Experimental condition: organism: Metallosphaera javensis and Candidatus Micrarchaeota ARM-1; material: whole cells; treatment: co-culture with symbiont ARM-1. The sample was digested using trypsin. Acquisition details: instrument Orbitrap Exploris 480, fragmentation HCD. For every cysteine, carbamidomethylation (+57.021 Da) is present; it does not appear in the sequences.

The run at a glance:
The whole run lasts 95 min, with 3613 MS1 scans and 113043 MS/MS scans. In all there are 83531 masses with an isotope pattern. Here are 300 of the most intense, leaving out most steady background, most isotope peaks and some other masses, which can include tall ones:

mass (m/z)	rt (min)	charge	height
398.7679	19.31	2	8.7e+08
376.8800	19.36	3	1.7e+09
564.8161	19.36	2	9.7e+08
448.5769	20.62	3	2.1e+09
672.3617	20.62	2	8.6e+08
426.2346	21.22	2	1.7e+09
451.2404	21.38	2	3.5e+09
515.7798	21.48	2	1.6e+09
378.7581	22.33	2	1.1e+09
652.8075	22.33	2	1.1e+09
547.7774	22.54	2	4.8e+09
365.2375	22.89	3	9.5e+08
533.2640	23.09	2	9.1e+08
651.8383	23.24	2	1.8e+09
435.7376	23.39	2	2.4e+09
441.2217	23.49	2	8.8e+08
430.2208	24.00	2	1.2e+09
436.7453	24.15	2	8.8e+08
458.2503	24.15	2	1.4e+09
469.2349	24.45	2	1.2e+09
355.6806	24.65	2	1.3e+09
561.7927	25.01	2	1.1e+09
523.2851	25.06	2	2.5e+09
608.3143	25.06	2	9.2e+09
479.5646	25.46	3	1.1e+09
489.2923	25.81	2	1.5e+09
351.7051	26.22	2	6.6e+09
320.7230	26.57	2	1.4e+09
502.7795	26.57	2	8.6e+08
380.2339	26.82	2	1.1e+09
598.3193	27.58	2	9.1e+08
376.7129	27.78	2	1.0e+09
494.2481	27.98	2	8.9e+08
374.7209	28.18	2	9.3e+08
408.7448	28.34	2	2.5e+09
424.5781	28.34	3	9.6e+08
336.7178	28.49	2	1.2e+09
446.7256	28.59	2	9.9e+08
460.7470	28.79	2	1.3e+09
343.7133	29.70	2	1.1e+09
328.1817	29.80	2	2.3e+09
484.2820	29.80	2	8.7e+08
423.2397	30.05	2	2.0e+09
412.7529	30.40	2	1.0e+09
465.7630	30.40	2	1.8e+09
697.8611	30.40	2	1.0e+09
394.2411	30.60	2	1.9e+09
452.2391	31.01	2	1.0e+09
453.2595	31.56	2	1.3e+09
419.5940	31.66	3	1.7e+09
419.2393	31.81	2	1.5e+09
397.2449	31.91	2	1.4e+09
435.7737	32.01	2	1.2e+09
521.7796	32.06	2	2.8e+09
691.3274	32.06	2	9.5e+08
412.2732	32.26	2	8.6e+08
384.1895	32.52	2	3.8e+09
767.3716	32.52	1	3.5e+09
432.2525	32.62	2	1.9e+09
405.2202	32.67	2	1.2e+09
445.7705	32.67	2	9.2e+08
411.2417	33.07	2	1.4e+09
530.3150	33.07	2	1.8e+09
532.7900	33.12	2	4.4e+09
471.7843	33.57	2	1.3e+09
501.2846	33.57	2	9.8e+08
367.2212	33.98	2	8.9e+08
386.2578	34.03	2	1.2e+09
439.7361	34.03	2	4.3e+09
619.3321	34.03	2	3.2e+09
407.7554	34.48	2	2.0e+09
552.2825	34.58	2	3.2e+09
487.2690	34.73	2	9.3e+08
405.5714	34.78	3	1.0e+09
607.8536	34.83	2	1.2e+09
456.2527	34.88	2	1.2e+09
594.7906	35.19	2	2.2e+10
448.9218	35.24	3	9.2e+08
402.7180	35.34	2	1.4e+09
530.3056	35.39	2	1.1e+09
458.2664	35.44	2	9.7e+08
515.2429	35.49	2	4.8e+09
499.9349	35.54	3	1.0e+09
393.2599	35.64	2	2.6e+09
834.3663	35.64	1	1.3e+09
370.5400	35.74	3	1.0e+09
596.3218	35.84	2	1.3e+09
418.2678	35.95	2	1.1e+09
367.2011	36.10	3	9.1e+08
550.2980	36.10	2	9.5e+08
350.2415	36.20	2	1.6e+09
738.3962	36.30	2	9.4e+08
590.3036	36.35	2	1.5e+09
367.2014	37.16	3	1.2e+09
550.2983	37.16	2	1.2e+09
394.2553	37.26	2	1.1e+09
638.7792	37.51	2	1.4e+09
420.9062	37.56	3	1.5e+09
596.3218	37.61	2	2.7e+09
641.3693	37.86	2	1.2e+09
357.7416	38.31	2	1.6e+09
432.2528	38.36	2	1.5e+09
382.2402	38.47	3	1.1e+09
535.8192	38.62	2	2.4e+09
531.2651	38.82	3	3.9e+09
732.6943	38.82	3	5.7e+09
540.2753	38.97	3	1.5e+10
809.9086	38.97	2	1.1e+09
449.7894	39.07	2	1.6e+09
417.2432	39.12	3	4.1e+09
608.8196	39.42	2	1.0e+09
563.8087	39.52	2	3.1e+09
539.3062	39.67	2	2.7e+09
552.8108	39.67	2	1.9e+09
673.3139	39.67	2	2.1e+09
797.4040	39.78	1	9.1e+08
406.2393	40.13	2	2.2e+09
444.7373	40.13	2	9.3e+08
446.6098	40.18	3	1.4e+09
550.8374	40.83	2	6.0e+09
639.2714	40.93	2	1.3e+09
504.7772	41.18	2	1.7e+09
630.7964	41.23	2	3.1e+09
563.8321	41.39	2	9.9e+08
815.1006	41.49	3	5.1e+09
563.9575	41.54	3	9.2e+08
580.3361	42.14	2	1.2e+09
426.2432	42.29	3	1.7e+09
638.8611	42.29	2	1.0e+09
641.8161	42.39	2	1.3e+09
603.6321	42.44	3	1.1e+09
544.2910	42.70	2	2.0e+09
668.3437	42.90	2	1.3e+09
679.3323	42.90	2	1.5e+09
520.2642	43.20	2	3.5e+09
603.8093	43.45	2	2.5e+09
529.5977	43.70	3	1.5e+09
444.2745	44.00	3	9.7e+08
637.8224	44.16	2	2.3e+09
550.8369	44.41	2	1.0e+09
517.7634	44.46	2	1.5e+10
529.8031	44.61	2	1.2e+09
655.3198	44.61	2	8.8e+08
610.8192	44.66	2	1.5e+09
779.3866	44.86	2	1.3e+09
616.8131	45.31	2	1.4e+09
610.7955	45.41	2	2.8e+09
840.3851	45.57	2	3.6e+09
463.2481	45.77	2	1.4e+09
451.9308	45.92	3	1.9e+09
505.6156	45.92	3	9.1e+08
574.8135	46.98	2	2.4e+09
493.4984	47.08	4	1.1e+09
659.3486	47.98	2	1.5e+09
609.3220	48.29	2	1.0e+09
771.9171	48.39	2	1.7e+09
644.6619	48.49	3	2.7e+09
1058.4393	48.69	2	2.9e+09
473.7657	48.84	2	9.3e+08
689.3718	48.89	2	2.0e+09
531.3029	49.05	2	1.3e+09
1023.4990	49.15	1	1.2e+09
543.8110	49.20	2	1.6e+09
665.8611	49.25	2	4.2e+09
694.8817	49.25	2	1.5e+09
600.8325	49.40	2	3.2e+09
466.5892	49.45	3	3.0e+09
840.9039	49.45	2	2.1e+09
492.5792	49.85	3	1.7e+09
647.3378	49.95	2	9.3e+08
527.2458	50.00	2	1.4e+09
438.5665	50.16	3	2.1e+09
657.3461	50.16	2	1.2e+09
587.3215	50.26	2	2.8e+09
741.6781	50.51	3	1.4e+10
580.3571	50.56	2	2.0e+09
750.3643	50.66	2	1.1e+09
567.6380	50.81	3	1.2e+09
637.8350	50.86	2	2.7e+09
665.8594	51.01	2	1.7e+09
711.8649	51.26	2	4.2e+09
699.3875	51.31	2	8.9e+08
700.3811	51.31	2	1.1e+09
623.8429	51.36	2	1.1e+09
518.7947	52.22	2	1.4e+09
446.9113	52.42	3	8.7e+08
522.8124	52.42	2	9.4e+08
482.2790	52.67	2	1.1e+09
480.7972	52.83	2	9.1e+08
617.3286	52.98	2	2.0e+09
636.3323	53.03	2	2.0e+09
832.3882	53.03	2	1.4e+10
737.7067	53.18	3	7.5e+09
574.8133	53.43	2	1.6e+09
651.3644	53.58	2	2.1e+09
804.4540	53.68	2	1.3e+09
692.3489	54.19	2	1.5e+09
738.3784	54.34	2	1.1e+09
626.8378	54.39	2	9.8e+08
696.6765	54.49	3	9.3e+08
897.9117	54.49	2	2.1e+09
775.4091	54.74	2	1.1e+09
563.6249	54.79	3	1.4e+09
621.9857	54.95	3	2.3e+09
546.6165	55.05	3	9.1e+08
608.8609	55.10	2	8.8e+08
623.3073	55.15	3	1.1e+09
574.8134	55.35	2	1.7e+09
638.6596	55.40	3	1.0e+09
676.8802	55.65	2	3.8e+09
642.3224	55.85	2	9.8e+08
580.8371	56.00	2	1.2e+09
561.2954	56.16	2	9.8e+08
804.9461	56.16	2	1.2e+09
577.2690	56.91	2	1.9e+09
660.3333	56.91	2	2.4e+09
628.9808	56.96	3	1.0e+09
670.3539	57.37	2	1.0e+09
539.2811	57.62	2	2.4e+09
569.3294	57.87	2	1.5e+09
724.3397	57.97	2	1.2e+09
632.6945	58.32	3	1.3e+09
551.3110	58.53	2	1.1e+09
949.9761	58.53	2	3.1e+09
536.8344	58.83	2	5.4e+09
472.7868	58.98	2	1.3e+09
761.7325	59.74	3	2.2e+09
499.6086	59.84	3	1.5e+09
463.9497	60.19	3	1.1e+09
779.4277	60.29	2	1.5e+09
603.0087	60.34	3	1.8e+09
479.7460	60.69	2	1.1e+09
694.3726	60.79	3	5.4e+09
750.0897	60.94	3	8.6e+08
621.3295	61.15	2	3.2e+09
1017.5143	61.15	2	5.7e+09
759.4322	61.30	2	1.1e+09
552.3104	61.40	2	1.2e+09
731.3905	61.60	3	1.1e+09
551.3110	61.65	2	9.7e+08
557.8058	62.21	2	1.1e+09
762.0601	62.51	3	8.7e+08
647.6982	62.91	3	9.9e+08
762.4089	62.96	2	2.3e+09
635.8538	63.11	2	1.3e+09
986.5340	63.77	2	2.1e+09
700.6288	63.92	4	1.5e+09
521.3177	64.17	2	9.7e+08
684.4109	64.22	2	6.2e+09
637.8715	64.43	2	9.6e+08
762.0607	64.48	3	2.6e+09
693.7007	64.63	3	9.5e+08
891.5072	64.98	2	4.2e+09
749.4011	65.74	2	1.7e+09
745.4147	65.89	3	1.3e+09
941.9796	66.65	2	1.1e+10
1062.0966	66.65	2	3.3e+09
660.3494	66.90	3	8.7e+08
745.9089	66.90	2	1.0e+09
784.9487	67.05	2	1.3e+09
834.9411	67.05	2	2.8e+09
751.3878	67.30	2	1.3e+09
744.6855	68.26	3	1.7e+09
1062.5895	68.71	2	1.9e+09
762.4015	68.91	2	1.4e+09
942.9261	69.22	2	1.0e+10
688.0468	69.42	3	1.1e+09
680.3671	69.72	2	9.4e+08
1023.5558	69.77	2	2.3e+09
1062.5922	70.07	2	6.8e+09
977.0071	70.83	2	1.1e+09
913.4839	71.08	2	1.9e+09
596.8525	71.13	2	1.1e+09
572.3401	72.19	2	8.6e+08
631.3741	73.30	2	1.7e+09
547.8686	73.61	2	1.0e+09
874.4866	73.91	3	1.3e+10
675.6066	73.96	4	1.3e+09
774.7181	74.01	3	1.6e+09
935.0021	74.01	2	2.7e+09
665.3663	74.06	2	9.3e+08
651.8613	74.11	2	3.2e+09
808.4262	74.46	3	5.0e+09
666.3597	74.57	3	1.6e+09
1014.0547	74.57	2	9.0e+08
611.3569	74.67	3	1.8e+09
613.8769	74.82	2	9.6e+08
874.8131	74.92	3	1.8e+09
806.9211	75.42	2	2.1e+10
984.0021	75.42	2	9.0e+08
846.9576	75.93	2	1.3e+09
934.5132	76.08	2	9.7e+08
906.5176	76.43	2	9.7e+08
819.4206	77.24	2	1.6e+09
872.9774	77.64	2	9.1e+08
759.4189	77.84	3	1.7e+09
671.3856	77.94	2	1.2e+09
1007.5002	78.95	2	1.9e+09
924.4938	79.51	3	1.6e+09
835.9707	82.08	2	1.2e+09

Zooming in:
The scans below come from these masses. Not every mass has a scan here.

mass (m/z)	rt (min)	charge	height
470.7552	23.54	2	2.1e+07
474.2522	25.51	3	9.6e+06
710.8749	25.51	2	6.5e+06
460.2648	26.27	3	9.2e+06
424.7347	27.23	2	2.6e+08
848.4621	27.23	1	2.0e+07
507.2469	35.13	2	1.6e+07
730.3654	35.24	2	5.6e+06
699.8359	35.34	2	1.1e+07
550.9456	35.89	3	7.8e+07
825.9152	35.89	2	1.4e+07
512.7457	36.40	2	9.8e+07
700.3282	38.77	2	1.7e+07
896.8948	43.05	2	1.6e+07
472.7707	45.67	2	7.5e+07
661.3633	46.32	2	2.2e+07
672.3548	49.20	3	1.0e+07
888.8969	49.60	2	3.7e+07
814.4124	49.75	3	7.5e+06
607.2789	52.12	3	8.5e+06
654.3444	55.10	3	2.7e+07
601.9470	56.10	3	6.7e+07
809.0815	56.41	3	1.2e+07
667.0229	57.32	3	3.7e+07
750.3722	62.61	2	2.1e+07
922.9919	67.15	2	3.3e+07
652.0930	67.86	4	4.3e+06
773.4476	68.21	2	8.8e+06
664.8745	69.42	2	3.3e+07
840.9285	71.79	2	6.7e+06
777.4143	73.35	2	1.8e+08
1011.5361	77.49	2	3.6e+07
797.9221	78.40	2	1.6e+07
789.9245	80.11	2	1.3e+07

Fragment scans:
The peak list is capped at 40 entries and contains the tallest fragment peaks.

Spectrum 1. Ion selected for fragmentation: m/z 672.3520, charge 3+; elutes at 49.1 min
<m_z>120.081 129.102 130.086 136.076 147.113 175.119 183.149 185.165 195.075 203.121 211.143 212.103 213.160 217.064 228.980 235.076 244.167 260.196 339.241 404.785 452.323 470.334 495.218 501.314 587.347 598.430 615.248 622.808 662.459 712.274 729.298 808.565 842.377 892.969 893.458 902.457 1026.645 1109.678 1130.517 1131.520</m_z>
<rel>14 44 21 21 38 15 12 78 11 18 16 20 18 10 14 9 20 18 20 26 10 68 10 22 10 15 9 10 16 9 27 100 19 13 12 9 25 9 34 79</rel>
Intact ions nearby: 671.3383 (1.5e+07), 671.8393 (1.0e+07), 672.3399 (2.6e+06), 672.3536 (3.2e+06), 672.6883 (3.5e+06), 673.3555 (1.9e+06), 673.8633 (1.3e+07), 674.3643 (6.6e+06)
Ranked matches:
#1 NPNCTAAIM[+15.9949]SMPIKPLLK (0.95)
Fragment assignments:
m/z 129.102: y1-H2O
m/z 130.086: y1-NH3
m/z 147.113: y1
m/z 183.149: PI-CO internal
m/z 195.075: b2-NH3
m/z 211.143: PI internal
m/z 212.103: b2
m/z 217.064: M[+15.9949]S-H2O internal
m/z 235.076: M[+15.9949]S internal
m/z 260.196: y2
m/z 339.241: PIK internal
m/z 404.785: y7++
m/z 452.323: y4-H2O
m/z 470.334: y4
m/z 587.347: y10++
m/z 598.430: y5
m/z 662.459: PIKPLL internal
m/z 712.274: b7-NH3
m/z 729.298: b7
m/z 808.565: y7
m/z 842.377: b8
m/z 1026.645: y9
m/z 1109.678: y10-CH4SO

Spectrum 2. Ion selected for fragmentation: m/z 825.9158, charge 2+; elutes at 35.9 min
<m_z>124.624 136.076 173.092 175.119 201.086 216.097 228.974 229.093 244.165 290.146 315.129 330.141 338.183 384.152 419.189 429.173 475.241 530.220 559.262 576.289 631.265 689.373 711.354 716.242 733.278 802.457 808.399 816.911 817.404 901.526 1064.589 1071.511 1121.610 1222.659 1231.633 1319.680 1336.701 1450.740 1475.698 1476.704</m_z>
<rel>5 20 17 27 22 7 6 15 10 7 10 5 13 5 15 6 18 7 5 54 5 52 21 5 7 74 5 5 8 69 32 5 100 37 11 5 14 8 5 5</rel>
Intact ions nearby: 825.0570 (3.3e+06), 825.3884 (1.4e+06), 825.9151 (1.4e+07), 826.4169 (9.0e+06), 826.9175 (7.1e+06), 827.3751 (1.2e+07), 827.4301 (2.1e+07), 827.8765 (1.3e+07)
Ranked matches:
#1 AENNTGYVIITHYR (0.99)
Fragment assignments:
m/z 136.076: Imm-Y
m/z 173.092: a2
m/z 175.119: y1
m/z 201.086: b2
m/z 216.097: NT internal
m/z 229.093: NN internal
m/z 315.129: b3
m/z 330.141: NNT internal
m/z 338.183: y2
m/z 429.173: b4
m/z 475.241: y3
m/z 530.220: b5
m/z 559.262: y4-NH3
m/z 576.289: y4
m/z 689.373: y5
m/z 733.278: b7-NH3
m/z 802.457: y6
m/z 816.911: p-H2O++
m/z 817.404: p-NH3++
m/z 901.526: y7
m/z 1064.589: y8
m/z 1121.610: y9
m/z 1222.659: y10
m/z 1319.680: y11-NH3
m/z 1336.701: y11
m/z 1450.740: y12
m/z 1476.704: b13

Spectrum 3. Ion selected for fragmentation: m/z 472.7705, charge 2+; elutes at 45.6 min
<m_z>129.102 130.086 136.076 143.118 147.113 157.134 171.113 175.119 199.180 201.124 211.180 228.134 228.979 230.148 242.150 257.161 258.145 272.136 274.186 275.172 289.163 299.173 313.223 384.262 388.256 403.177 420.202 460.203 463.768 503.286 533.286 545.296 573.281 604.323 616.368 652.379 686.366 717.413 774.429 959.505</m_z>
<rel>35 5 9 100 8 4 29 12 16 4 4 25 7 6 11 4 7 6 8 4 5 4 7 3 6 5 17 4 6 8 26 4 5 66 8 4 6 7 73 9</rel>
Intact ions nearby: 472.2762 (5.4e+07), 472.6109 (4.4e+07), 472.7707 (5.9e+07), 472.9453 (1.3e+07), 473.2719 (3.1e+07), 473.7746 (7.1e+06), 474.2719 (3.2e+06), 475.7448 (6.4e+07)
Ranked matches:
#1 GIGLAIMNR (0.99)
Fragment assignments:
m/z 143.118: a2
m/z 171.113: b2
m/z 175.119: y1
m/z 228.134: b3
m/z 242.150: GLA internal
m/z 272.136: y2-NH3
m/z 289.163: y2
m/z 403.177: y3-NH3
m/z 420.202: y3
m/z 463.768: p-H2O++
m/z 533.286: y4
m/z 604.323: y5
m/z 717.413: y6
m/z 774.429: y7

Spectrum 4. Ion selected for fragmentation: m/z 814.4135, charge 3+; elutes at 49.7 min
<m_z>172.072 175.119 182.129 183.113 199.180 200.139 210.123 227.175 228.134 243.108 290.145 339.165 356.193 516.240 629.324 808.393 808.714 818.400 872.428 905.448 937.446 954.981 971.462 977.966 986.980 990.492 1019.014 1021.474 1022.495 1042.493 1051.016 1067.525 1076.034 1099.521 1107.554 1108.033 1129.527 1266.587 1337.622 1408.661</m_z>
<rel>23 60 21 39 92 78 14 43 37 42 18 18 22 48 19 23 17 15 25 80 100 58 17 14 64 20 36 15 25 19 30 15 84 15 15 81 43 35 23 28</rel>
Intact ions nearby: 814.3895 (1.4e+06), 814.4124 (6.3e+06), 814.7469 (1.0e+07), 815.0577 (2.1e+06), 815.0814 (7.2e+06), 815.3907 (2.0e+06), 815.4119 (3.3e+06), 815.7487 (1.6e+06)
Ranked matches:
#1 LLNGAVGGSRPVTAEM[+15.9949]GWLPEDR (0.90)
Fragment assignments:
m/z 172.072: NG internal
m/z 175.119: y1
m/z 199.180: a2
m/z 227.175: b2
m/z 243.108: NGA internal
m/z 290.145: y2
m/z 356.193: LNGA internal
m/z 516.240: y4
m/z 629.324: y5
m/z 872.428: y7
m/z 905.448: y17-CH4SO++
m/z 937.446: y17++
m/z 954.981: b19-NH3++
m/z 977.966: y18-H2O++
m/z 986.980: y18++
m/z 1019.014: y20-CH4SO++
m/z 1022.495: y19++
m/z 1042.493: y20-NH3++
m/z 1051.016: y20++
m/z 1076.034: y21-CH4SO++
m/z 1099.521: y21-NH3++
m/z 1108.033: y21++
Likely interfering peptide: QVATSTAM[+15.9949]GAVAAHSAYNYLNER (3+), giving b2 228.134, y6 808.393, y7 971.462, y9 1129.527, y10 1266.587, y11 1337.622, y12 1408.661

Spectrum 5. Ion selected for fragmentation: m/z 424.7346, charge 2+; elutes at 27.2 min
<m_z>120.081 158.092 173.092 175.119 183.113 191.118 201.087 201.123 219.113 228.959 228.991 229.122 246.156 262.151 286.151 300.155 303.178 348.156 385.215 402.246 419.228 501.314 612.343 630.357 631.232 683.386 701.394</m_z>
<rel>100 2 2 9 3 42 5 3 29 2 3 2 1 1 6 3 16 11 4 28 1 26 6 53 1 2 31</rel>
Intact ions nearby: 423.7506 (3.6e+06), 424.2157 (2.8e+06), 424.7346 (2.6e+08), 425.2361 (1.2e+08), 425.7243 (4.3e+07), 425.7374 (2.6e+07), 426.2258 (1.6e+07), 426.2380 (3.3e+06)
Ranked matches:
#1 FAEVVGAR (0.99)
Fragment assignments:
m/z 120.081: Imm-F
m/z 158.092: y1-NH3
m/z 173.092: AE-CO internal
m/z 175.119: y1
m/z 191.118: a2
m/z 201.087: AE internal
m/z 219.113: b2
m/z 246.156: y2
m/z 286.151: y3-NH3
m/z 300.155: AEV internal
m/z 303.178: y3
m/z 348.156: b3
m/z 385.215: y4-NH3
m/z 402.246: y4
m/z 501.314: y5
m/z 612.343: y6-H2O
m/z 630.357: y6
m/z 683.386: y7-H2O
m/z 701.394: y7

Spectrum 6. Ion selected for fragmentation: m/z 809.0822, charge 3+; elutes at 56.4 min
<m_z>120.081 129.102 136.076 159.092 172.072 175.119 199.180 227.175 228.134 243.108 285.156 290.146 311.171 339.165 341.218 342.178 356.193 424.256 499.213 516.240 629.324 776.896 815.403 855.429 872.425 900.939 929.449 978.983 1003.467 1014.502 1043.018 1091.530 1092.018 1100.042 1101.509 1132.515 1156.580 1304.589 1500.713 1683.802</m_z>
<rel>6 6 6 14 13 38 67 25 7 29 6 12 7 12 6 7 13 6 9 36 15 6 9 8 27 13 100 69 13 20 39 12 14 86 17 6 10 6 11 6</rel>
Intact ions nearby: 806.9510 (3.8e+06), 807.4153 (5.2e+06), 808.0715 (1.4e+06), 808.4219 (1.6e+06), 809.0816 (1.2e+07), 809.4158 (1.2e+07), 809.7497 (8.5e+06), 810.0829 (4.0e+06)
Against scan 4, this peptide measures about 15.99 Da lighter. Shared peaks include scan 4's b2, y1, y2, y4, y5 and y7. Moved by the same mass, divided by the ion's charge: scan 4's y17++ to 929.449, y18++ to 978.983, y19++ to 1014.502, y20++ to 1043.018, y21++ to 1100.042.
Ranked matches:
#1 LLNGAVGGSRPVTAEMGWLPEDR (0.99)
Fragment assignments:
m/z 159.092: Imm-W
m/z 172.072: NG internal
m/z 175.119: y1
m/z 199.180: a2
m/z 227.175: b2
m/z 228.134: LN internal
m/z 243.108: NGA internal
m/z 285.156: LNG internal
m/z 290.146: y2
m/z 341.218: b3
m/z 342.178: NGAV internal
m/z 356.193: LNGA internal
m/z 499.213: y4-NH3
m/z 516.240: y4
m/z 629.324: y5
m/z 815.403: y6
m/z 872.425: y7
m/z 900.939: y16++
m/z 929.449: y17++
m/z 978.983: y18++
m/z 1003.467: y8
m/z 1014.502: y19++
m/z 1043.018: y20++
m/z 1091.530: y21-NH3++
m/z 1100.042: y21++
m/z 1132.515: y9
m/z 1156.580: y22++
m/z 1304.589: y11
m/z 1500.713: y13

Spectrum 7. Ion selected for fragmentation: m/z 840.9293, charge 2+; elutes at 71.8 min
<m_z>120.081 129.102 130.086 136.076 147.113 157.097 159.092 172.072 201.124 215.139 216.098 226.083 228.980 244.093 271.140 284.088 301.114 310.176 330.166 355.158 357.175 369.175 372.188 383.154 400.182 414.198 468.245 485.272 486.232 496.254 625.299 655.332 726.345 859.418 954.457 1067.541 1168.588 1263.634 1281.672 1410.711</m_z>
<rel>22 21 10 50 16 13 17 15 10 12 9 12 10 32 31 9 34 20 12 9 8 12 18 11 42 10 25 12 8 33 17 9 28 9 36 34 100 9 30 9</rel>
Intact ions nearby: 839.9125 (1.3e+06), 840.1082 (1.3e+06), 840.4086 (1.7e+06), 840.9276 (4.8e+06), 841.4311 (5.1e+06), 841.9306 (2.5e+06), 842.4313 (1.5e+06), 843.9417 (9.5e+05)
Ranked matches: no reliable match

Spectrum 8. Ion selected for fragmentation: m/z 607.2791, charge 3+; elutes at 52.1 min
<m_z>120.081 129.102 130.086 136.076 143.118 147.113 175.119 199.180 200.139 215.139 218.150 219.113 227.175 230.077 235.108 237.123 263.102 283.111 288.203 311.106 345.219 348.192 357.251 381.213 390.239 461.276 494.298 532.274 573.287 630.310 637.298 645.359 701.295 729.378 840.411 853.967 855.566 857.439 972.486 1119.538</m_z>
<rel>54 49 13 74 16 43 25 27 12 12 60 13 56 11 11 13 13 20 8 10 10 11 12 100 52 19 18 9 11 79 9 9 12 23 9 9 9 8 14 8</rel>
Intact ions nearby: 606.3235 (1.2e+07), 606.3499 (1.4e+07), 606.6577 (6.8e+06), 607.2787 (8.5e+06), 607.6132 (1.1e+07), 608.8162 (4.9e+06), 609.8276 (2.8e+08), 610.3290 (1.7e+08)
Ranked matches:
#1 M[+15.9949]YYGGIFDQVGGGFHR (0.90)
Fragment assignments:
m/z 120.081: Imm-F
m/z 136.076: Imm-Y
m/z 175.119: y1
m/z 283.111: a2
m/z 311.106: b2
m/z 573.287: y5
m/z 630.310: y6
m/z 637.298: b6-CH4SO
m/z 701.295: b6
m/z 729.378: y7
m/z 840.411: y8-NH3
m/z 857.439: y8
m/z 1119.538: y10

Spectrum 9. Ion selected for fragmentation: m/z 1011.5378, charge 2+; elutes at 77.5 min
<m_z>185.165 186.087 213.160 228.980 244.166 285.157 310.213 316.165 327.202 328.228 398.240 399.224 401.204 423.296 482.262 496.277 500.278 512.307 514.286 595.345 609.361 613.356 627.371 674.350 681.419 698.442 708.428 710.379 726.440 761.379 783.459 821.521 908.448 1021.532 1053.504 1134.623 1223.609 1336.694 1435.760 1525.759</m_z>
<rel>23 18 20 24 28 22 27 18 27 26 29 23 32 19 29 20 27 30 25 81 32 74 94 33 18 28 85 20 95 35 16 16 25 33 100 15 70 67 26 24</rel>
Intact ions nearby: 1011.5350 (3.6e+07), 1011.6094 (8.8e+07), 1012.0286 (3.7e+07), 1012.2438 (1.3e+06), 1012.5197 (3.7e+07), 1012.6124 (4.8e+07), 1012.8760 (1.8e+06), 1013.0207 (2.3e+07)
Ranked matches:
#1 LVNAVDEFILFSPFGEPK (0.90)
Fragment assignments:
m/z 185.165: a2
m/z 213.160: b2
m/z 244.166: y2
m/z 285.157: VNA internal
m/z 327.202: b3
m/z 398.240: b4
m/z 674.350: y6
m/z 761.379: y7
m/z 908.448: y8
m/z 1021.532: y9
m/z 1134.623: y10
m/z 1525.759: y13

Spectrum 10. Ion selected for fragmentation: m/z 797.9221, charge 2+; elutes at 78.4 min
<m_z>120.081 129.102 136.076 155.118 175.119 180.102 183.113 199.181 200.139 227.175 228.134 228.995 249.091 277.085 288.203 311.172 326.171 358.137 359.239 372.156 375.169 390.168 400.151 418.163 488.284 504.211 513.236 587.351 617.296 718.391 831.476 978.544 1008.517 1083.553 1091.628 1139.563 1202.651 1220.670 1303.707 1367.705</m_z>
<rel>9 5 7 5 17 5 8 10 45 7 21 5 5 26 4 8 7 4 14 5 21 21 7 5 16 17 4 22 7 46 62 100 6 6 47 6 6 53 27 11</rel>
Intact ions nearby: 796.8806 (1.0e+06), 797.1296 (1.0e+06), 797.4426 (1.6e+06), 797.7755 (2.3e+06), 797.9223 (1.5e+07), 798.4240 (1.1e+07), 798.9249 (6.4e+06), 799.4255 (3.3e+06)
Ranked matches:
#1 NLM[+15.9949]ELFLMVEALR (0.99)
Fragment assignments:
m/z 120.081: Imm-F
m/z 175.119: y1
m/z 200.139: a2
m/z 228.134: b2
m/z 249.091: M[+15.9949]E-CO internal
m/z 277.085: M[+15.9949]E internal
m/z 288.203: y2
m/z 311.172: b3-CH4SO
m/z 359.239: y3
m/z 372.156: LM[+15.9949]E-H2O internal
m/z 375.169: b3
m/z 390.168: LM[+15.9949]E internal
m/z 488.284: y4
m/z 504.211: b4
m/z 587.351: y5
m/z 617.296: b5
m/z 718.391: y6
m/z 831.476: y7
m/z 978.544: y8
m/z 1091.628: y9
m/z 1202.651: y10-H2O
m/z 1220.670: y10
m/z 1303.707: y11-CH4SO
m/z 1367.705: y11

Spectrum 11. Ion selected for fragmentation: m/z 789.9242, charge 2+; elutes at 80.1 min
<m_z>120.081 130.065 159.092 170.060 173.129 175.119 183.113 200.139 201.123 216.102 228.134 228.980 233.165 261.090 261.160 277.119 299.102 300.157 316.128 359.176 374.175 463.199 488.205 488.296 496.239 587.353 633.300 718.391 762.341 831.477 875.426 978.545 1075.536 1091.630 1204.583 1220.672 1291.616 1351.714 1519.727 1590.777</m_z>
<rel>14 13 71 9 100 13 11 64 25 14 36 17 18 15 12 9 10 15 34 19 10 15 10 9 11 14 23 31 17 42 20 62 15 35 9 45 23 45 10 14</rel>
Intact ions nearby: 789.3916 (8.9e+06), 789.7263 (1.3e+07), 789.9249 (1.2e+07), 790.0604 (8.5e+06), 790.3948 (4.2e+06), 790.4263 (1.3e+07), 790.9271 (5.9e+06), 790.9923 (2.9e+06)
Compared with scan 10, the neutral mass is about 16.00 Da lighter. Recurring here: scan 10's b2, y1, y5, y6, y7, y8, y9 and y10. Shifted by that mass: scan 10's b3 to 359.176, y11 to 1351.714.
Ranked matches:
#1 NLMELFLMVEALR (0.99)
Fragment assignments:
m/z 120.081: Imm-F
m/z 175.119: y1
m/z 200.139: a2
m/z 228.134: b2
m/z 233.165: LF-CO internal
m/z 261.090: ME internal
m/z 261.160: LF internal
m/z 300.157: VEA internal
m/z 359.176: b3
m/z 374.175: LME internal
m/z 587.353: y5
m/z 718.391: y6
m/z 831.477: y7
m/z 978.545: y8
m/z 1091.630: y9
m/z 1220.672: y10
m/z 1351.714: y11

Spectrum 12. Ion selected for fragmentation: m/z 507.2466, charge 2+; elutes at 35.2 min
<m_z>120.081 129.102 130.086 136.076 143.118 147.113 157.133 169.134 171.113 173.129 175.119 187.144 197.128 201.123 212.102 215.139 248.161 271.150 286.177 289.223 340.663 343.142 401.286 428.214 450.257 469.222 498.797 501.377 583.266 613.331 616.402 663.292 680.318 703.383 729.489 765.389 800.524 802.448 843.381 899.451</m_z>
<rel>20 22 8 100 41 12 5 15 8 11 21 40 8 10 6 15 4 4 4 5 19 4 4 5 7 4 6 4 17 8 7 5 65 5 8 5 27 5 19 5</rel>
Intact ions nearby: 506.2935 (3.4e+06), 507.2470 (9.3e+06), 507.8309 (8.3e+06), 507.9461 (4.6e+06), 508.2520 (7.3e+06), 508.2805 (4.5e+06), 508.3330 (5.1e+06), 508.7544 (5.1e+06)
Ranked matches:
#1 GIYPNMYR (0.98)
Fragment assignments:
m/z 136.076: Imm-Y
m/z 143.118: a2
m/z 171.113: b2
m/z 175.119: y1
m/z 212.102: PN internal
m/z 340.663: y5++
m/z 343.142: PNM internal
m/z 469.222: y3
m/z 583.266: y4
m/z 663.292: y5-NH3
m/z 680.318: y5
m/z 843.381: y6

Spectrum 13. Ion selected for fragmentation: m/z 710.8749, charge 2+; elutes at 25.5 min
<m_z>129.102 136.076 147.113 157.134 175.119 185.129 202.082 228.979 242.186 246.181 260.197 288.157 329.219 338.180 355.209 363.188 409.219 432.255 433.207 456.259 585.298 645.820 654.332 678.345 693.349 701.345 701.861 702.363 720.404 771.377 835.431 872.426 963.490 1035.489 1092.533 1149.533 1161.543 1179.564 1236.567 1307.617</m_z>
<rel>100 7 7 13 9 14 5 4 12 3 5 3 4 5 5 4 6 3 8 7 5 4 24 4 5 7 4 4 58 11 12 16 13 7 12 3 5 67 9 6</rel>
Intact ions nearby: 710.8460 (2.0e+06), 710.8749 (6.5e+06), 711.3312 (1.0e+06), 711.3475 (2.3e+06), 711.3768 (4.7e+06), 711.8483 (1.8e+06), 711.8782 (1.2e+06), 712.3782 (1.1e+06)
Ranked matches:
#1 IKSEQDPTLAYR (0.99)
Fragment assignments:
m/z 136.076: Imm-Y
m/z 157.134: LA-CO internal
m/z 175.119: y1
m/z 185.129: LA internal
m/z 242.186: b2
m/z 329.219: b3
m/z 338.180: y2
m/z 409.219: y3
m/z 645.820: y11-NH3++
m/z 654.332: y11++
m/z 701.345: b6
m/z 702.363: p-NH3++
m/z 720.404: y6
m/z 835.431: y7
m/z 963.490: y8
m/z 1092.533: y9
m/z 1161.543: y10-H2O
m/z 1179.564: y10

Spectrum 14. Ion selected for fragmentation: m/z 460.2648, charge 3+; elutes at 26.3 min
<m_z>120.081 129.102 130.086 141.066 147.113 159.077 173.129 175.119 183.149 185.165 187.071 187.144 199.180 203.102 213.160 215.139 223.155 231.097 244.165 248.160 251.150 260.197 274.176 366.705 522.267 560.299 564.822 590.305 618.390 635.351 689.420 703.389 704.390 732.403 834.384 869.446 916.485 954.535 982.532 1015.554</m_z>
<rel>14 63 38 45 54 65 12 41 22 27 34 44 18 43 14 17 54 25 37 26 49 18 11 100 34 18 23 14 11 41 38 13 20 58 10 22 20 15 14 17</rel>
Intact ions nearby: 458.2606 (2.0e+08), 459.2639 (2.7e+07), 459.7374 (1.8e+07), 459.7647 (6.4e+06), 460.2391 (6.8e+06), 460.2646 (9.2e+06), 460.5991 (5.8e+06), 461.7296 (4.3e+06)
Ranked matches:
#1 HLIVVDRDGNLK (0.90)
Fragment assignments:
m/z 129.102: y1-H2O
m/z 130.086: y1-NH3
m/z 147.113: y1
m/z 223.155: a2
m/z 251.150: b2
m/z 260.197: y2
m/z 560.299: b10++
m/z 564.822: y10++
m/z 916.485: y8
m/z 1015.554: y9

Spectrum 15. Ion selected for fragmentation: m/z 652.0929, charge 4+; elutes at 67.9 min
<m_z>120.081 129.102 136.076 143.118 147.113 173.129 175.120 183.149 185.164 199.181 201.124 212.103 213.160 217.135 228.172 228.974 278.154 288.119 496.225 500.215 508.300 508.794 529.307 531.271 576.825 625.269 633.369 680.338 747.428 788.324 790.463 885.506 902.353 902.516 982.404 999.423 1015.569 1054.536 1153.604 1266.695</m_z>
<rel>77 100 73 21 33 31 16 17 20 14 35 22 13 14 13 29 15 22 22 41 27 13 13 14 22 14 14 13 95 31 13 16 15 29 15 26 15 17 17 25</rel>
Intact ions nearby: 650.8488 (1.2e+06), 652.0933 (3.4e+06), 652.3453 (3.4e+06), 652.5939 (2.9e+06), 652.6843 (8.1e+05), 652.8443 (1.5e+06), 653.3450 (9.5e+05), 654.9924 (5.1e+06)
Ranked matches:
#1 KVIVFNLSGHGLLDLPNYESMMK (0.90)
Fragment assignments:
m/z 120.081: Imm-F
m/z 129.102: y1-H2O
m/z 136.076: Imm-Y
m/z 147.113: y1
m/z 173.129: LS-CO internal
m/z 185.164: VI-CO internal
m/z 201.124: LS internal
m/z 212.103: PN internal
m/z 213.160: VI internal
m/z 228.172: b2
m/z 278.154: y2
m/z 496.225: y4
m/z 500.215: y8++
m/z 576.825: b11++
m/z 625.269: y5
m/z 633.369: b12++
m/z 747.428: b14++
m/z 788.324: y6
m/z 982.404: y8-NH3
m/z 999.423: y8

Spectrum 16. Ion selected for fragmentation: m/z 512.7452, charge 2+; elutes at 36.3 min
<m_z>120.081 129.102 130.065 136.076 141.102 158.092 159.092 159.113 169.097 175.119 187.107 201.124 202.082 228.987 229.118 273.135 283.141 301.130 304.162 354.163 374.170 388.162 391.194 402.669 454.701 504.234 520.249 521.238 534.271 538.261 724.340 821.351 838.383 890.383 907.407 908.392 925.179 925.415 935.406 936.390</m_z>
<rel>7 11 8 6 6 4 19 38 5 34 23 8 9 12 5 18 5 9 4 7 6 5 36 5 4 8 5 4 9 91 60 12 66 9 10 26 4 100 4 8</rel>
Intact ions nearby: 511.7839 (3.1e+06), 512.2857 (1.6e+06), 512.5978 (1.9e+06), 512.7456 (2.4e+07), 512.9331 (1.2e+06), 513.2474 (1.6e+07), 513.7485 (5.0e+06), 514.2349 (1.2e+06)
Ranked matches:
#1 VSNWFSER (0.99)
Fragment assignments:
m/z 120.081: Imm-F
m/z 158.092: y1-NH3
m/z 159.092: Imm-W
m/z 159.113: a2
m/z 169.097: b2-H2O
m/z 175.119: y1
m/z 187.107: b2
m/z 202.082: SN internal
m/z 273.135: NW-CO internal
m/z 283.141: b3-H2O
m/z 301.130: NW internal
m/z 304.162: y2
m/z 354.163: y5-NH3++
m/z 374.170: y3-NH3
m/z 388.162: SNW internal
m/z 391.194: y3
m/z 454.701: y7-NH3++
m/z 504.234: p-NH3++
m/z 520.249: y4-H2O
m/z 521.238: y4-NH3
m/z 538.261: y4
m/z 724.340: y5
m/z 821.351: y6-NH3
m/z 838.383: y6
m/z 907.407: y7-H2O
m/z 908.392: y7-NH3
m/z 925.415: y7

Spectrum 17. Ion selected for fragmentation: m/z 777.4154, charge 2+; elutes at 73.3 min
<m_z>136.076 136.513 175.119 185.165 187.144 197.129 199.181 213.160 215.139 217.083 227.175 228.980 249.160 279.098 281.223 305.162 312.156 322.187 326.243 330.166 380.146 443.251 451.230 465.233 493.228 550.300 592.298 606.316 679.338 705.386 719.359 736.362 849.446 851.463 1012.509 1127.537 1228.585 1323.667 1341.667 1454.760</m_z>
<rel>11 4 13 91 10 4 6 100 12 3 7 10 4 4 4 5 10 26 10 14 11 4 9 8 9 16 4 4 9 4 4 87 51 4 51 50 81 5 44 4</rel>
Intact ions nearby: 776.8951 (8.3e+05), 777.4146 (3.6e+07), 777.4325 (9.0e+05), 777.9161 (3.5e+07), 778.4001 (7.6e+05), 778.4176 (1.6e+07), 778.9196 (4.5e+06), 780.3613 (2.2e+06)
Ranked matches:
#1 VLLTDYIGEVEFR (0.99)
Fragment assignments:
m/z 136.076: Imm-Y
m/z 175.119: y1
m/z 185.165: a2
m/z 187.144: LT-CO internal
m/z 197.129: LT-H2O internal
m/z 199.181: LL-CO internal
m/z 213.160: b2
m/z 215.139: LT internal
m/z 217.083: TD internal
m/z 227.175: LL internal
m/z 279.098: DY internal
m/z 305.162: y2-NH3
m/z 312.156: LTD-H2O internal
m/z 322.187: y2
m/z 326.243: b3
m/z 330.166: LTD internal
m/z 380.146: TDY internal
m/z 443.251: LLTD internal
m/z 451.230: y3
m/z 493.228: LTDY internal
m/z 550.300: y4
m/z 679.338: y5
m/z 705.386: b6
m/z 736.362: y6
m/z 849.446: y7
m/z 1012.509: y8
m/z 1127.537: y9
m/z 1228.585: y10
m/z 1323.667: y11-H2O
m/z 1341.667: y11
m/z 1454.760: y12

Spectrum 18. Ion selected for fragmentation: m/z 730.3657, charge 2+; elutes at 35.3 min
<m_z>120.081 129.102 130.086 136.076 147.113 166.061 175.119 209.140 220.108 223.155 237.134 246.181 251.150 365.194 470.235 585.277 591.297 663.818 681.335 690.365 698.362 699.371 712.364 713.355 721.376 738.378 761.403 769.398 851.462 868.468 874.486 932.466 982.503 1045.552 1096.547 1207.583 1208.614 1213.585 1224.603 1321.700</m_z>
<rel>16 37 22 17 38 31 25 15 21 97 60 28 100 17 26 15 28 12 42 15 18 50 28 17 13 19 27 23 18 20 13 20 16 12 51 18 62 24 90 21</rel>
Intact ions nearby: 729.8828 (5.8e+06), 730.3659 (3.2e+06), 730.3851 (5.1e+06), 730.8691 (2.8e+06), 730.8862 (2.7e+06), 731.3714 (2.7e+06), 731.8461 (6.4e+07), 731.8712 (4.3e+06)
Ranked matches:
#1 GDLEIAVEDGEKGK (0.90)
Fragment assignments:
m/z 129.102: y1-H2O
m/z 130.086: y1-NH3
m/z 147.113: y1
m/z 698.362: b7
m/z 721.376: p-H2O++
m/z 932.466: y9
m/z 1045.552: y10

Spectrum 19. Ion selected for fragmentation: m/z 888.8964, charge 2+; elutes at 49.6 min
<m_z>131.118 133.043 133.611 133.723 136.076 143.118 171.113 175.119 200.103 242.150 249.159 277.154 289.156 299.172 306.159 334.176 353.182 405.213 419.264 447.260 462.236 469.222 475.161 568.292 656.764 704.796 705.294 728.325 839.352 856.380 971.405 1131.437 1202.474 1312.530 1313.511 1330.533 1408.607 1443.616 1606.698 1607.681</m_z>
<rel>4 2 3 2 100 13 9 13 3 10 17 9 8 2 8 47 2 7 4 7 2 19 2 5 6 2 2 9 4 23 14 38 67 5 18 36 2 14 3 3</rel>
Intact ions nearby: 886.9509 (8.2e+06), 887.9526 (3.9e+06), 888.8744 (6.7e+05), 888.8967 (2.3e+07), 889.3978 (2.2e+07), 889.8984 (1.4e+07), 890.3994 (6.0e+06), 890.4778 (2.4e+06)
Ranked matches:
#1 GIYLQACDQCVYMR (0.99)
Fragment assignments:
m/z 133.043: Imm-C(cam)
m/z 136.076: Imm-Y
m/z 143.118: a2
m/z 171.113: b2
m/z 175.119: y1
m/z 200.103: QA internal
m/z 242.150: LQ internal
m/z 249.159: IY-CO internal
m/z 277.154: IY internal
m/z 306.159: y2
m/z 334.176: b3
m/z 405.213: YLQ internal
m/z 419.264: a4
m/z 447.260: b4
m/z 469.222: y3
m/z 475.161: QACD internal
m/z 568.292: y4
m/z 656.764: y10-H2O++
m/z 728.325: y5
m/z 839.352: y6-NH3
m/z 856.380: y6
m/z 971.405: y7
m/z 1131.437: y8
m/z 1202.474: y9
m/z 1312.530: y10-H2O
m/z 1313.511: y10-NH3
m/z 1330.533: y10
m/z 1443.616: y11

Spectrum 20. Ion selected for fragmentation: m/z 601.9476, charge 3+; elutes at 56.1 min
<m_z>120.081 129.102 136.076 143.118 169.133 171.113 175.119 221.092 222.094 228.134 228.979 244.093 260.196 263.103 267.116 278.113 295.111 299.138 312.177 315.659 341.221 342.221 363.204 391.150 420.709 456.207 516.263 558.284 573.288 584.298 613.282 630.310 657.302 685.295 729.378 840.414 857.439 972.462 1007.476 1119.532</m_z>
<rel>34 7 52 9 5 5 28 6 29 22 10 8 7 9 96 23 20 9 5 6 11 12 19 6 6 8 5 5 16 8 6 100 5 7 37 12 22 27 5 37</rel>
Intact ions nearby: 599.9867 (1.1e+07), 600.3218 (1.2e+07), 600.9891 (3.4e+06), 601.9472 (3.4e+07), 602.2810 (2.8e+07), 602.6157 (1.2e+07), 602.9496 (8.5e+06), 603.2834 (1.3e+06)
Compared with scan 8, the neutral mass is about 15.99 Da lighter. Recurring here: scan 8's y1, y5, y6, y7, y8 and y10. Moved by the same mass: scan 8's b2 to 295.111, b6 to 685.295.
Ranked matches:
#1 MYYGGIFDQVGGGFHR (0.99)
Fragment assignments:
m/z 120.081: Imm-F
m/z 136.076: Imm-Y
m/z 143.118: GI-CO internal
m/z 171.113: GI internal
m/z 175.119: y1
m/z 221.092: YG internal
m/z 228.134: QV internal
m/z 244.093: DQ internal
m/z 263.103: FD internal
m/z 267.116: a2
m/z 278.113: YGG internal
m/z 295.111: b2
m/z 312.177: y2
m/z 315.659: y6++
m/z 420.709: y8-NH3++
m/z 516.263: y4
m/z 573.288: y5
m/z 613.282: y6-NH3
m/z 630.310: y6
m/z 657.302: a6
m/z 685.295: b6
m/z 729.378: y7
m/z 840.414: y8-NH3
m/z 857.439: y8
m/z 972.462: y9
m/z 1119.532: y10

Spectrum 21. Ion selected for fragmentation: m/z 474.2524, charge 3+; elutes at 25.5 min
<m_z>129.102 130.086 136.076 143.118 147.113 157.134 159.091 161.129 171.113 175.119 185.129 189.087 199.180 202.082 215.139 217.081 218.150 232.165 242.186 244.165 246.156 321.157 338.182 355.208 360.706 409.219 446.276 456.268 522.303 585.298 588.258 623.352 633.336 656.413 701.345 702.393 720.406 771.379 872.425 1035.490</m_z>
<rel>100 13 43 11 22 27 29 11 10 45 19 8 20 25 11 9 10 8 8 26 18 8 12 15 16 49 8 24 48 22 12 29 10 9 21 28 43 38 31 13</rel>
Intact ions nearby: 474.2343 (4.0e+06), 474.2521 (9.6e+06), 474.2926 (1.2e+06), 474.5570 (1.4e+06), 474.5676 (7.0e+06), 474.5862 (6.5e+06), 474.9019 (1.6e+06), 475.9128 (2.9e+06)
Same neutral mass as scan 13, in a different charge state and at about the same time. Recurring here: that scan's b2, b6, y1, y2, y3 and y6.
Ranked matches:
#1 IKSEQDPTLAYR (0.99)
Fragment assignments:
m/z 136.076: Imm-Y
m/z 175.119: y1
m/z 242.186: b2
m/z 321.157: y2-NH3
m/z 338.182: y2
m/z 360.706: y6++
m/z 409.219: y3
m/z 522.303: y4
m/z 623.352: y5
m/z 701.345: b6
m/z 702.393: y6-H2O
m/z 720.406: y6

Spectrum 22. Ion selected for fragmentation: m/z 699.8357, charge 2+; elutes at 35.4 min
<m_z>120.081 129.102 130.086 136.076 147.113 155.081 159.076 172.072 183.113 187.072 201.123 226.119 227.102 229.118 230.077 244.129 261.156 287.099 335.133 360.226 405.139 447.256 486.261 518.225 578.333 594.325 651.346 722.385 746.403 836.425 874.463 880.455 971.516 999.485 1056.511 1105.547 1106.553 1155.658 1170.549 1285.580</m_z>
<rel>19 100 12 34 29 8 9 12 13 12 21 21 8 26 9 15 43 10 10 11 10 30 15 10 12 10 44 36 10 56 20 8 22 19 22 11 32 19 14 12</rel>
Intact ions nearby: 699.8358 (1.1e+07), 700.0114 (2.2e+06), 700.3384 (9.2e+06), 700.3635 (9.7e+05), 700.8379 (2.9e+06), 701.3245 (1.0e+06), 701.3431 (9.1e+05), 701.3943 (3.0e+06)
Ranked matches:
#1 LDNGYNAGFSVNK (0.99)
Fragment assignments:
m/z 120.081: Imm-F
m/z 129.102: y1-H2O
m/z 130.086: y1-NH3
m/z 136.076: Imm-Y
m/z 147.113: y1
m/z 172.072: NG internal
m/z 201.123: a2
m/z 229.118: b2
m/z 230.077: DN internal
m/z 244.129: y2-NH3
m/z 261.156: y2
m/z 287.099: DNG internal
m/z 335.133: NGY internal
m/z 360.226: y3
m/z 447.256: y4
m/z 594.325: y5
m/z 651.346: y6
m/z 722.385: y7
m/z 836.425: y8
m/z 999.485: y9
m/z 1056.511: y10
m/z 1170.549: y11
m/z 1285.580: y12

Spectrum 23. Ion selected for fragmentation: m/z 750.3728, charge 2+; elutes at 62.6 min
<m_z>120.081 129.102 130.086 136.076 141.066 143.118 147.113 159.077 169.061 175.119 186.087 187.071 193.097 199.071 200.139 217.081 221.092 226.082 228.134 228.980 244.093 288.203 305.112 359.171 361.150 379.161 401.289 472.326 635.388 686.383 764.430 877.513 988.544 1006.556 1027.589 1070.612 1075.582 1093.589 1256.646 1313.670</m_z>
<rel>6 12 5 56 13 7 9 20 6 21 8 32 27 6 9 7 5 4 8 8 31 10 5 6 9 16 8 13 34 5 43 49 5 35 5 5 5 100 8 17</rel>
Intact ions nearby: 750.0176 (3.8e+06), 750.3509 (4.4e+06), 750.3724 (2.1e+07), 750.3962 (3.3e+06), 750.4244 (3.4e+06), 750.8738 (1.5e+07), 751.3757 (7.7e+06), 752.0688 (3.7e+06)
Ranked matches:
#1 GEGYSELEYAILR (0.99)
Fragment assignments:
m/z 136.076: Imm-Y
m/z 159.077: a2
m/z 169.061: b2-H2O
m/z 175.119: y1
m/z 187.071: b2
m/z 193.097: GY-CO internal
m/z 199.071: SE-H2O internal
m/z 217.081: SE internal
m/z 221.092: GY internal
m/z 226.082: b3-H2O
m/z 244.093: b3
m/z 288.203: y2
m/z 401.289: y3
m/z 472.326: y4
m/z 635.388: y5
m/z 764.430: y6
m/z 877.513: y7
m/z 988.544: y8-H2O
m/z 1006.556: y8
m/z 1075.582: y9-H2O
m/z 1093.589: y9
m/z 1256.646: y10
m/z 1313.670: y11

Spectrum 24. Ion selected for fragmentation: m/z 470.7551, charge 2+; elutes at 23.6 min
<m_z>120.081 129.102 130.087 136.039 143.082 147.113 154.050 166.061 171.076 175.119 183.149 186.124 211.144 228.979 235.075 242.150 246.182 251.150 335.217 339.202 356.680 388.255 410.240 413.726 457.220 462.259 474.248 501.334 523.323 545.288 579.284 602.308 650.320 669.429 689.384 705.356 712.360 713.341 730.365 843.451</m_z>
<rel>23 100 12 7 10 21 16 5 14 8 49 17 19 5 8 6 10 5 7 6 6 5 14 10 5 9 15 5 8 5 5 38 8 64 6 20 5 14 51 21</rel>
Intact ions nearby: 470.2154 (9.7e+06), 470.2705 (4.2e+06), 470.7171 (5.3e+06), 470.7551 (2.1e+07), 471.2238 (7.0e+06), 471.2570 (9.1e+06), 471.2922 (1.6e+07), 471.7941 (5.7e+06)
Ranked matches:
#1 PLQGAPMAR (0.99)
Fragment assignments:
m/z 175.119: y1
m/z 183.149: a2
m/z 211.144: b2
m/z 339.202: b3
m/z 457.220: y4-NH3
m/z 474.248: y4
m/z 545.288: y5
m/z 602.308: y6
m/z 713.341: y7-NH3
m/z 730.365: y7
m/z 843.451: y8

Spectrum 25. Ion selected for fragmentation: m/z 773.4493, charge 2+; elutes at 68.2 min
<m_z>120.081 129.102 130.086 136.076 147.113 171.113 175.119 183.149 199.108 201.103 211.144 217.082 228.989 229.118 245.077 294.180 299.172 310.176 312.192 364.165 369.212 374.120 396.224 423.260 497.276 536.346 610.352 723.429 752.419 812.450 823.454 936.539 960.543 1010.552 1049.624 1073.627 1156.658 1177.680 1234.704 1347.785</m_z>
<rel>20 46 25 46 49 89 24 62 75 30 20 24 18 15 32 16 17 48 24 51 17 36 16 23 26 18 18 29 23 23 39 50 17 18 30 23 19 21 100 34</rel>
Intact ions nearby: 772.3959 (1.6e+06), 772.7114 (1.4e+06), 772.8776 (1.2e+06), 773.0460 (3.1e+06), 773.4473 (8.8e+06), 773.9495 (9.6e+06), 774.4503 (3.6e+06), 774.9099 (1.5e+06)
Ranked matches:
#1 TPIGGALLASEILYK (0.99)
Fragment assignments:
m/z 129.102: y1-H2O
m/z 130.086: y1-NH3
m/z 136.076: Imm-Y
m/z 147.113: y1
m/z 171.113: a2
m/z 183.149: PI-CO internal
m/z 199.108: b2
m/z 211.144: PI internal
m/z 217.082: SE internal
m/z 294.180: b3-H2O
m/z 299.172: IGGA internal
m/z 310.176: y2
m/z 312.192: b3
m/z 369.212: b4
m/z 396.224: PIGGA internal
m/z 423.260: y3
m/z 497.276: b6
m/z 536.346: y4
m/z 610.352: b7
m/z 752.419: y6
m/z 823.454: y7
m/z 936.539: y8
m/z 1010.552: b11
m/z 1049.624: y9
m/z 1177.680: y11
m/z 1234.704: y12
m/z 1347.785: y13

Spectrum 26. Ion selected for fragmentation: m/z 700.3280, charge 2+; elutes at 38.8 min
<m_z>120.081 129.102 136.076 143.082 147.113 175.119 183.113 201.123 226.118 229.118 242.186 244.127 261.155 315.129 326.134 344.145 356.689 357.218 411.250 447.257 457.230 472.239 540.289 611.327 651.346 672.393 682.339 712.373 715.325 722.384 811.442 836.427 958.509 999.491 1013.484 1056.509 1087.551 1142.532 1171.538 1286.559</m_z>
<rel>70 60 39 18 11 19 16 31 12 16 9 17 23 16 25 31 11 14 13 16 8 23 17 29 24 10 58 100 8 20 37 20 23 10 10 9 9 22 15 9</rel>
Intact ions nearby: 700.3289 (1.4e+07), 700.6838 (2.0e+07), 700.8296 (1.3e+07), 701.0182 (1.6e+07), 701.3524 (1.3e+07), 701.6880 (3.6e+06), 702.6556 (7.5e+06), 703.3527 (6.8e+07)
Against scan 22, the neutral mass is about 0.98 Da heavier. The peaks in common include that scan's y1, y2, y4, y6, y7, y8, y9 and y10. Moved by the same mass: scan 22's y11 to 1171.538, y12 to 1286.559.
Ranked matches:
#1 LDN[+0.9840]GYNAGFSVNK (0.99)
Fragment assignments:
m/z 120.081: Imm-F
m/z 129.102: y1-H2O
m/z 136.076: Imm-Y
m/z 147.113: y1
m/z 201.123: a2
m/z 229.118: b2
m/z 244.127: y2-NH3
m/z 261.155: y2
m/z 326.134: b3-H2O
m/z 344.145: b3
m/z 447.257: y4
m/z 651.346: y6
m/z 722.384: y7
m/z 836.427: y8
m/z 999.491: y9
m/z 1056.509: y10
m/z 1171.538: y11
m/z 1286.559: y12

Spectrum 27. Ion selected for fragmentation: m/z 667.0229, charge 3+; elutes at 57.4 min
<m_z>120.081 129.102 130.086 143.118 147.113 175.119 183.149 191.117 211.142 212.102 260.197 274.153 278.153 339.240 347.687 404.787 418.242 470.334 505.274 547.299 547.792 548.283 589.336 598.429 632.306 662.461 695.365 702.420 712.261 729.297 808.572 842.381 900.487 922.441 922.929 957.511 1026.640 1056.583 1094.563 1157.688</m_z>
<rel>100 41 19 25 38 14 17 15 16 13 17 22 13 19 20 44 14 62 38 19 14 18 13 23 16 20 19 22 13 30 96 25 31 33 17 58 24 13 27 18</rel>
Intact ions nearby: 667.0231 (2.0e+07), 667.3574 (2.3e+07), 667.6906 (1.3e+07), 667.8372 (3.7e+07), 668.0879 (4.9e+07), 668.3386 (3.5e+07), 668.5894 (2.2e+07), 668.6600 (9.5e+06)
Against scan 1, the neutral mass is about 15.99 Da lighter. Recurring here: scan 1's b8, y1, y2, y4, y5, y7, y7++ and y9.
Ranked matches:
#1 NPNCTAAIMSMPIKPLLK (0.99)
Fragment assignments:
m/z 129.102: y1-H2O
m/z 130.086: y1-NH3
m/z 147.113: y1
m/z 212.102: b2
m/z 260.197: y2
m/z 339.240: PIK internal
m/z 404.787: y7++
m/z 470.334: y4
m/z 598.429: y5
m/z 662.461: PIKPLL internal
m/z 729.297: b7
m/z 808.572: y7
m/z 842.381: b8
m/z 1026.640: y9
m/z 1157.688: y10
Likely interfering peptide: QIVSHFLPEDFNFHGPANISSGVR (4+), giving y1 175.119, y4 418.242, y5 505.274, y9 900.487, y10 957.511

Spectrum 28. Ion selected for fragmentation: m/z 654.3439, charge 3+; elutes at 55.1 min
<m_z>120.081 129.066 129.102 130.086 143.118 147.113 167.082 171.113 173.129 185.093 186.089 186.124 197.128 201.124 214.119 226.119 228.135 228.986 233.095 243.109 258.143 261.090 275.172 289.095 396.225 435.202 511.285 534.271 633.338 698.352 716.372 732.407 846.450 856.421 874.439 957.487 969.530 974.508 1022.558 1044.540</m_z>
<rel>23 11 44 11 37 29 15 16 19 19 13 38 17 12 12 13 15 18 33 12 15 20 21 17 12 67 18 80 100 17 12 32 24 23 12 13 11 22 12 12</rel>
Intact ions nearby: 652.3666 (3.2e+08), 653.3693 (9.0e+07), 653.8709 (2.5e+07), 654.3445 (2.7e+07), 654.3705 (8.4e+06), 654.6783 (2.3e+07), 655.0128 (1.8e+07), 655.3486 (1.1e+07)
Ranked matches:
#1 EMVDKLASIGANVVVCQK (0.99)
Fragment assignments:
m/z 129.066: GA internal
m/z 129.102: y1-H2O
m/z 130.086: y1-NH3
m/z 143.118: IG-CO internal
m/z 147.113: y1
m/z 171.113: IG internal
m/z 173.129: SI-CO internal
m/z 186.089: AN internal
m/z 186.124: NV-CO internal
m/z 201.124: SI internal
m/z 214.119: NV internal
m/z 233.095: a2
m/z 243.109: GAN internal
m/z 258.143: y2-NH3
m/z 261.090: b2
m/z 275.172: y2
m/z 289.095: CQ internal
m/z 435.202: y3
m/z 534.271: y4
m/z 633.338: y5
m/z 698.352: b6-H2O
m/z 716.372: b6
m/z 732.407: y6
m/z 846.450: y7
m/z 856.421: b8-H2O
m/z 874.439: b8
m/z 957.487: y9-NH3
m/z 974.508: y9
m/z 1044.540: b10

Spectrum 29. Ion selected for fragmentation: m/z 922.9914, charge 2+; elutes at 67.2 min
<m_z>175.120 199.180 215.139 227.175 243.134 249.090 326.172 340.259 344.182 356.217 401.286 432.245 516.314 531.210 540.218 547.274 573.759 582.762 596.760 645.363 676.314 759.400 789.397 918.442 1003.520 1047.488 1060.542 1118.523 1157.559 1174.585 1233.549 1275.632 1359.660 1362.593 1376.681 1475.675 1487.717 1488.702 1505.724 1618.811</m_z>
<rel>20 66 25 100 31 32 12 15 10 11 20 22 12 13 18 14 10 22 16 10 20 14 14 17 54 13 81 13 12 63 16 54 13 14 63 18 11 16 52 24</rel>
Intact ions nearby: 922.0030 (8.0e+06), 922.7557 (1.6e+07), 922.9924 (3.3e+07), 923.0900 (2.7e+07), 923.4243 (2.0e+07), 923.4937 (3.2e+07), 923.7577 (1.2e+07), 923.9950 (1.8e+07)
Ranked matches:
#1 ILIETTNGPFNEDLLR (0.99)
Fragment assignments:
m/z 175.120: y1
m/z 199.180: a2
m/z 215.139: IE-CO internal
m/z 227.175: b2
m/z 243.134: IE internal
m/z 326.172: IET-H2O internal
m/z 340.259: b3
m/z 344.182: IET internal
m/z 356.217: LIE internal
m/z 401.286: y3
m/z 516.314: y4
m/z 645.363: y5
m/z 759.400: y6
m/z 1003.520: y8
m/z 1060.542: y9
m/z 1157.559: y10-NH3
m/z 1174.585: y10
m/z 1275.632: y11
m/z 1359.660: y12-NH3
m/z 1376.681: y12
m/z 1487.717: y13-H2O
m/z 1488.702: y13-NH3
m/z 1505.724: y13
m/z 1618.811: y14

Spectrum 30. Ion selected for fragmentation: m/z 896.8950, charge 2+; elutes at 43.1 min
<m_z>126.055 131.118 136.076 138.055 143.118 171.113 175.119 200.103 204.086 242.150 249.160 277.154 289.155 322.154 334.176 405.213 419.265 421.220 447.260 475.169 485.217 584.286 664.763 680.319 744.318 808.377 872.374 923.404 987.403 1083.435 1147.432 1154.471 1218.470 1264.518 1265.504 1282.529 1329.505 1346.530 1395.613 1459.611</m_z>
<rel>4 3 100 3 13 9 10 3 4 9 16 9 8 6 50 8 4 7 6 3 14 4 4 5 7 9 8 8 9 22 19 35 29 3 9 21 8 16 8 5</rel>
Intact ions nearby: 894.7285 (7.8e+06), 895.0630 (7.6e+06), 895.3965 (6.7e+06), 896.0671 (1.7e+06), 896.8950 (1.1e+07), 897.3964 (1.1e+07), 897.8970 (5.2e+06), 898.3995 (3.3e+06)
Compared with scan 19, the neutral mass is about 16.00 Da heavier. Recurring here: that scan's b2, b3, b4 and y1. Moved by the same mass: scan 19's y2 to 322.154, y3 to 485.217, y4 to 584.286, y5 to 744.318, y6 to 872.374.
Ranked matches:
#1 GIYLQACDQCVYM[+15.9949]R (0.99)
Fragment assignments:
m/z 136.076: Imm-Y
m/z 143.118: a2
m/z 171.113: b2
m/z 175.119: y1
m/z 200.103: QA internal
m/z 242.150: LQ internal
m/z 249.160: IY-CO internal
m/z 277.154: IY internal
m/z 322.154: y2
m/z 334.176: b3
m/z 405.213: YLQ internal
m/z 419.265: a4
m/z 421.220: y3-CH4SO
m/z 447.260: b4
m/z 485.217: y3
m/z 584.286: y4
m/z 664.763: y10-H2O++
m/z 680.319: y5-CH4SO
m/z 744.318: y5
m/z 808.377: y6-CH4SO
m/z 872.374: y6
m/z 923.404: y7-CH4SO
m/z 987.403: y7
m/z 1083.435: y8-CH4SO
m/z 1147.432: y8
m/z 1154.471: y9-CH4SO
m/z 1218.470: y9
m/z 1282.529: y10-CH4SO
m/z 1329.505: y10-NH3
m/z 1346.530: y10
m/z 1395.613: y11-CH4SO
m/z 1459.611: y11

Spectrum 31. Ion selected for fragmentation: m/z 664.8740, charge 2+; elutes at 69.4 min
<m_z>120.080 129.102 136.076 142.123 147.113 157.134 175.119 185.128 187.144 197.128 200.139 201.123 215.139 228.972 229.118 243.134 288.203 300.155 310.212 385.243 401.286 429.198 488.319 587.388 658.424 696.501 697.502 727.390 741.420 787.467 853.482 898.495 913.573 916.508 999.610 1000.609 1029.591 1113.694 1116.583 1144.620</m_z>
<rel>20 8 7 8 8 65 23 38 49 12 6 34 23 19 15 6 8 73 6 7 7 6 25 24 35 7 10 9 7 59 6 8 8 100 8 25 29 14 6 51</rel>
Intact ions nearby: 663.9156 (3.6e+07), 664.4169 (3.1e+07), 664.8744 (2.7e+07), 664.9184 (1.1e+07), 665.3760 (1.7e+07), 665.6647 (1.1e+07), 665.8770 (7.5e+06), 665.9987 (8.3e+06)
Ranked matches: no peptide assigned

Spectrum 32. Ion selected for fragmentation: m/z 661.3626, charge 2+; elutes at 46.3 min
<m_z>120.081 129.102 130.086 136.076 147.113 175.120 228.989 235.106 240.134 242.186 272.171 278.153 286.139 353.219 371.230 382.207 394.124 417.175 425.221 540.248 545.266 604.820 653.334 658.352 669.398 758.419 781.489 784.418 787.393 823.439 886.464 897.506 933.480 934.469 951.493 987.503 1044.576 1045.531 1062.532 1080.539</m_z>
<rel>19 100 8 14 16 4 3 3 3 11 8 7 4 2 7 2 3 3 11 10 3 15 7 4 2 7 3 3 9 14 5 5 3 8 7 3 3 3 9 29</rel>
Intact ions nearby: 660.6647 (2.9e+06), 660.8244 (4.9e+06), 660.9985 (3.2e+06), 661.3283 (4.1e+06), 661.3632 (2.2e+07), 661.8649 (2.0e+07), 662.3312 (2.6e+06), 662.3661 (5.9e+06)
Ranked matches: unassigned

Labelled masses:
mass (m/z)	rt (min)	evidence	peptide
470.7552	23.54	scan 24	PLQGAPMAR
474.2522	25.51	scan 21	IKSEQDPTLAYR
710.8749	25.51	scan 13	IKSEQDPTLAYR
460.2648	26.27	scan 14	HLIVVDRDGNLK
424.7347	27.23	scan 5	FAEVVGAR
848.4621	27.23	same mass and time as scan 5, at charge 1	FAEVVGAR
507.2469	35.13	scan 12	GIYPNMYR
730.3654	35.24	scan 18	GDLEIAVEDGEKGK
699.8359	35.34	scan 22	LDNGYNAGFSVNK
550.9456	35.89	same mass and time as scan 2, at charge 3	AENNTGYVIITHYR
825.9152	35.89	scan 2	AENNTGYVIITHYR
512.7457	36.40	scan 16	VSNWFSER
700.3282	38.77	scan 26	LDN[+0.9840]GYNAGFSVNK
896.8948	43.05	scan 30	GIYLQACDQCVYM[+15.9949]R
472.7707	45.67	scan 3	GIGLAIMNR
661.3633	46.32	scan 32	unlabelled
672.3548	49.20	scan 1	NPNCTAAIM[+15.9949]SMPIKPLLK
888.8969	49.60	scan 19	GIYLQACDQCVYMR
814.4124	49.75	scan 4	LLNGAVGGSRPVTAEM[+15.9949]GWLPEDR
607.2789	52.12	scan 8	M[+15.9949]YYGGIFDQVGGGFHR
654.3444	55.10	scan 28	EMVDKLASIGANVVVCQK
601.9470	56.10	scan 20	MYYGGIFDQVGGGFHR
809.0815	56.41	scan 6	LLNGAVGGSRPVTAEMGWLPEDR
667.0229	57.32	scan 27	NPNCTAAIMSMPIKPLLK
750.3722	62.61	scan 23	GEGYSELEYAILR
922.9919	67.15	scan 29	ILIETTNGPFNEDLLR
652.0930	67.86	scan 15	KVIVFNLSGHGLLDLPNYESMMK
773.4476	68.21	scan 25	TPIGGALLASEILYK
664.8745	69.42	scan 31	unlabelled
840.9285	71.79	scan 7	unlabelled
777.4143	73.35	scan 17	VLLTDYIGEVEFR
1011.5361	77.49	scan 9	LVNAVDEFILFSPFGEPK
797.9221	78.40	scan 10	NLM[+15.9949]ELFLMVEALR
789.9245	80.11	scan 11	NLMELFLMVEALR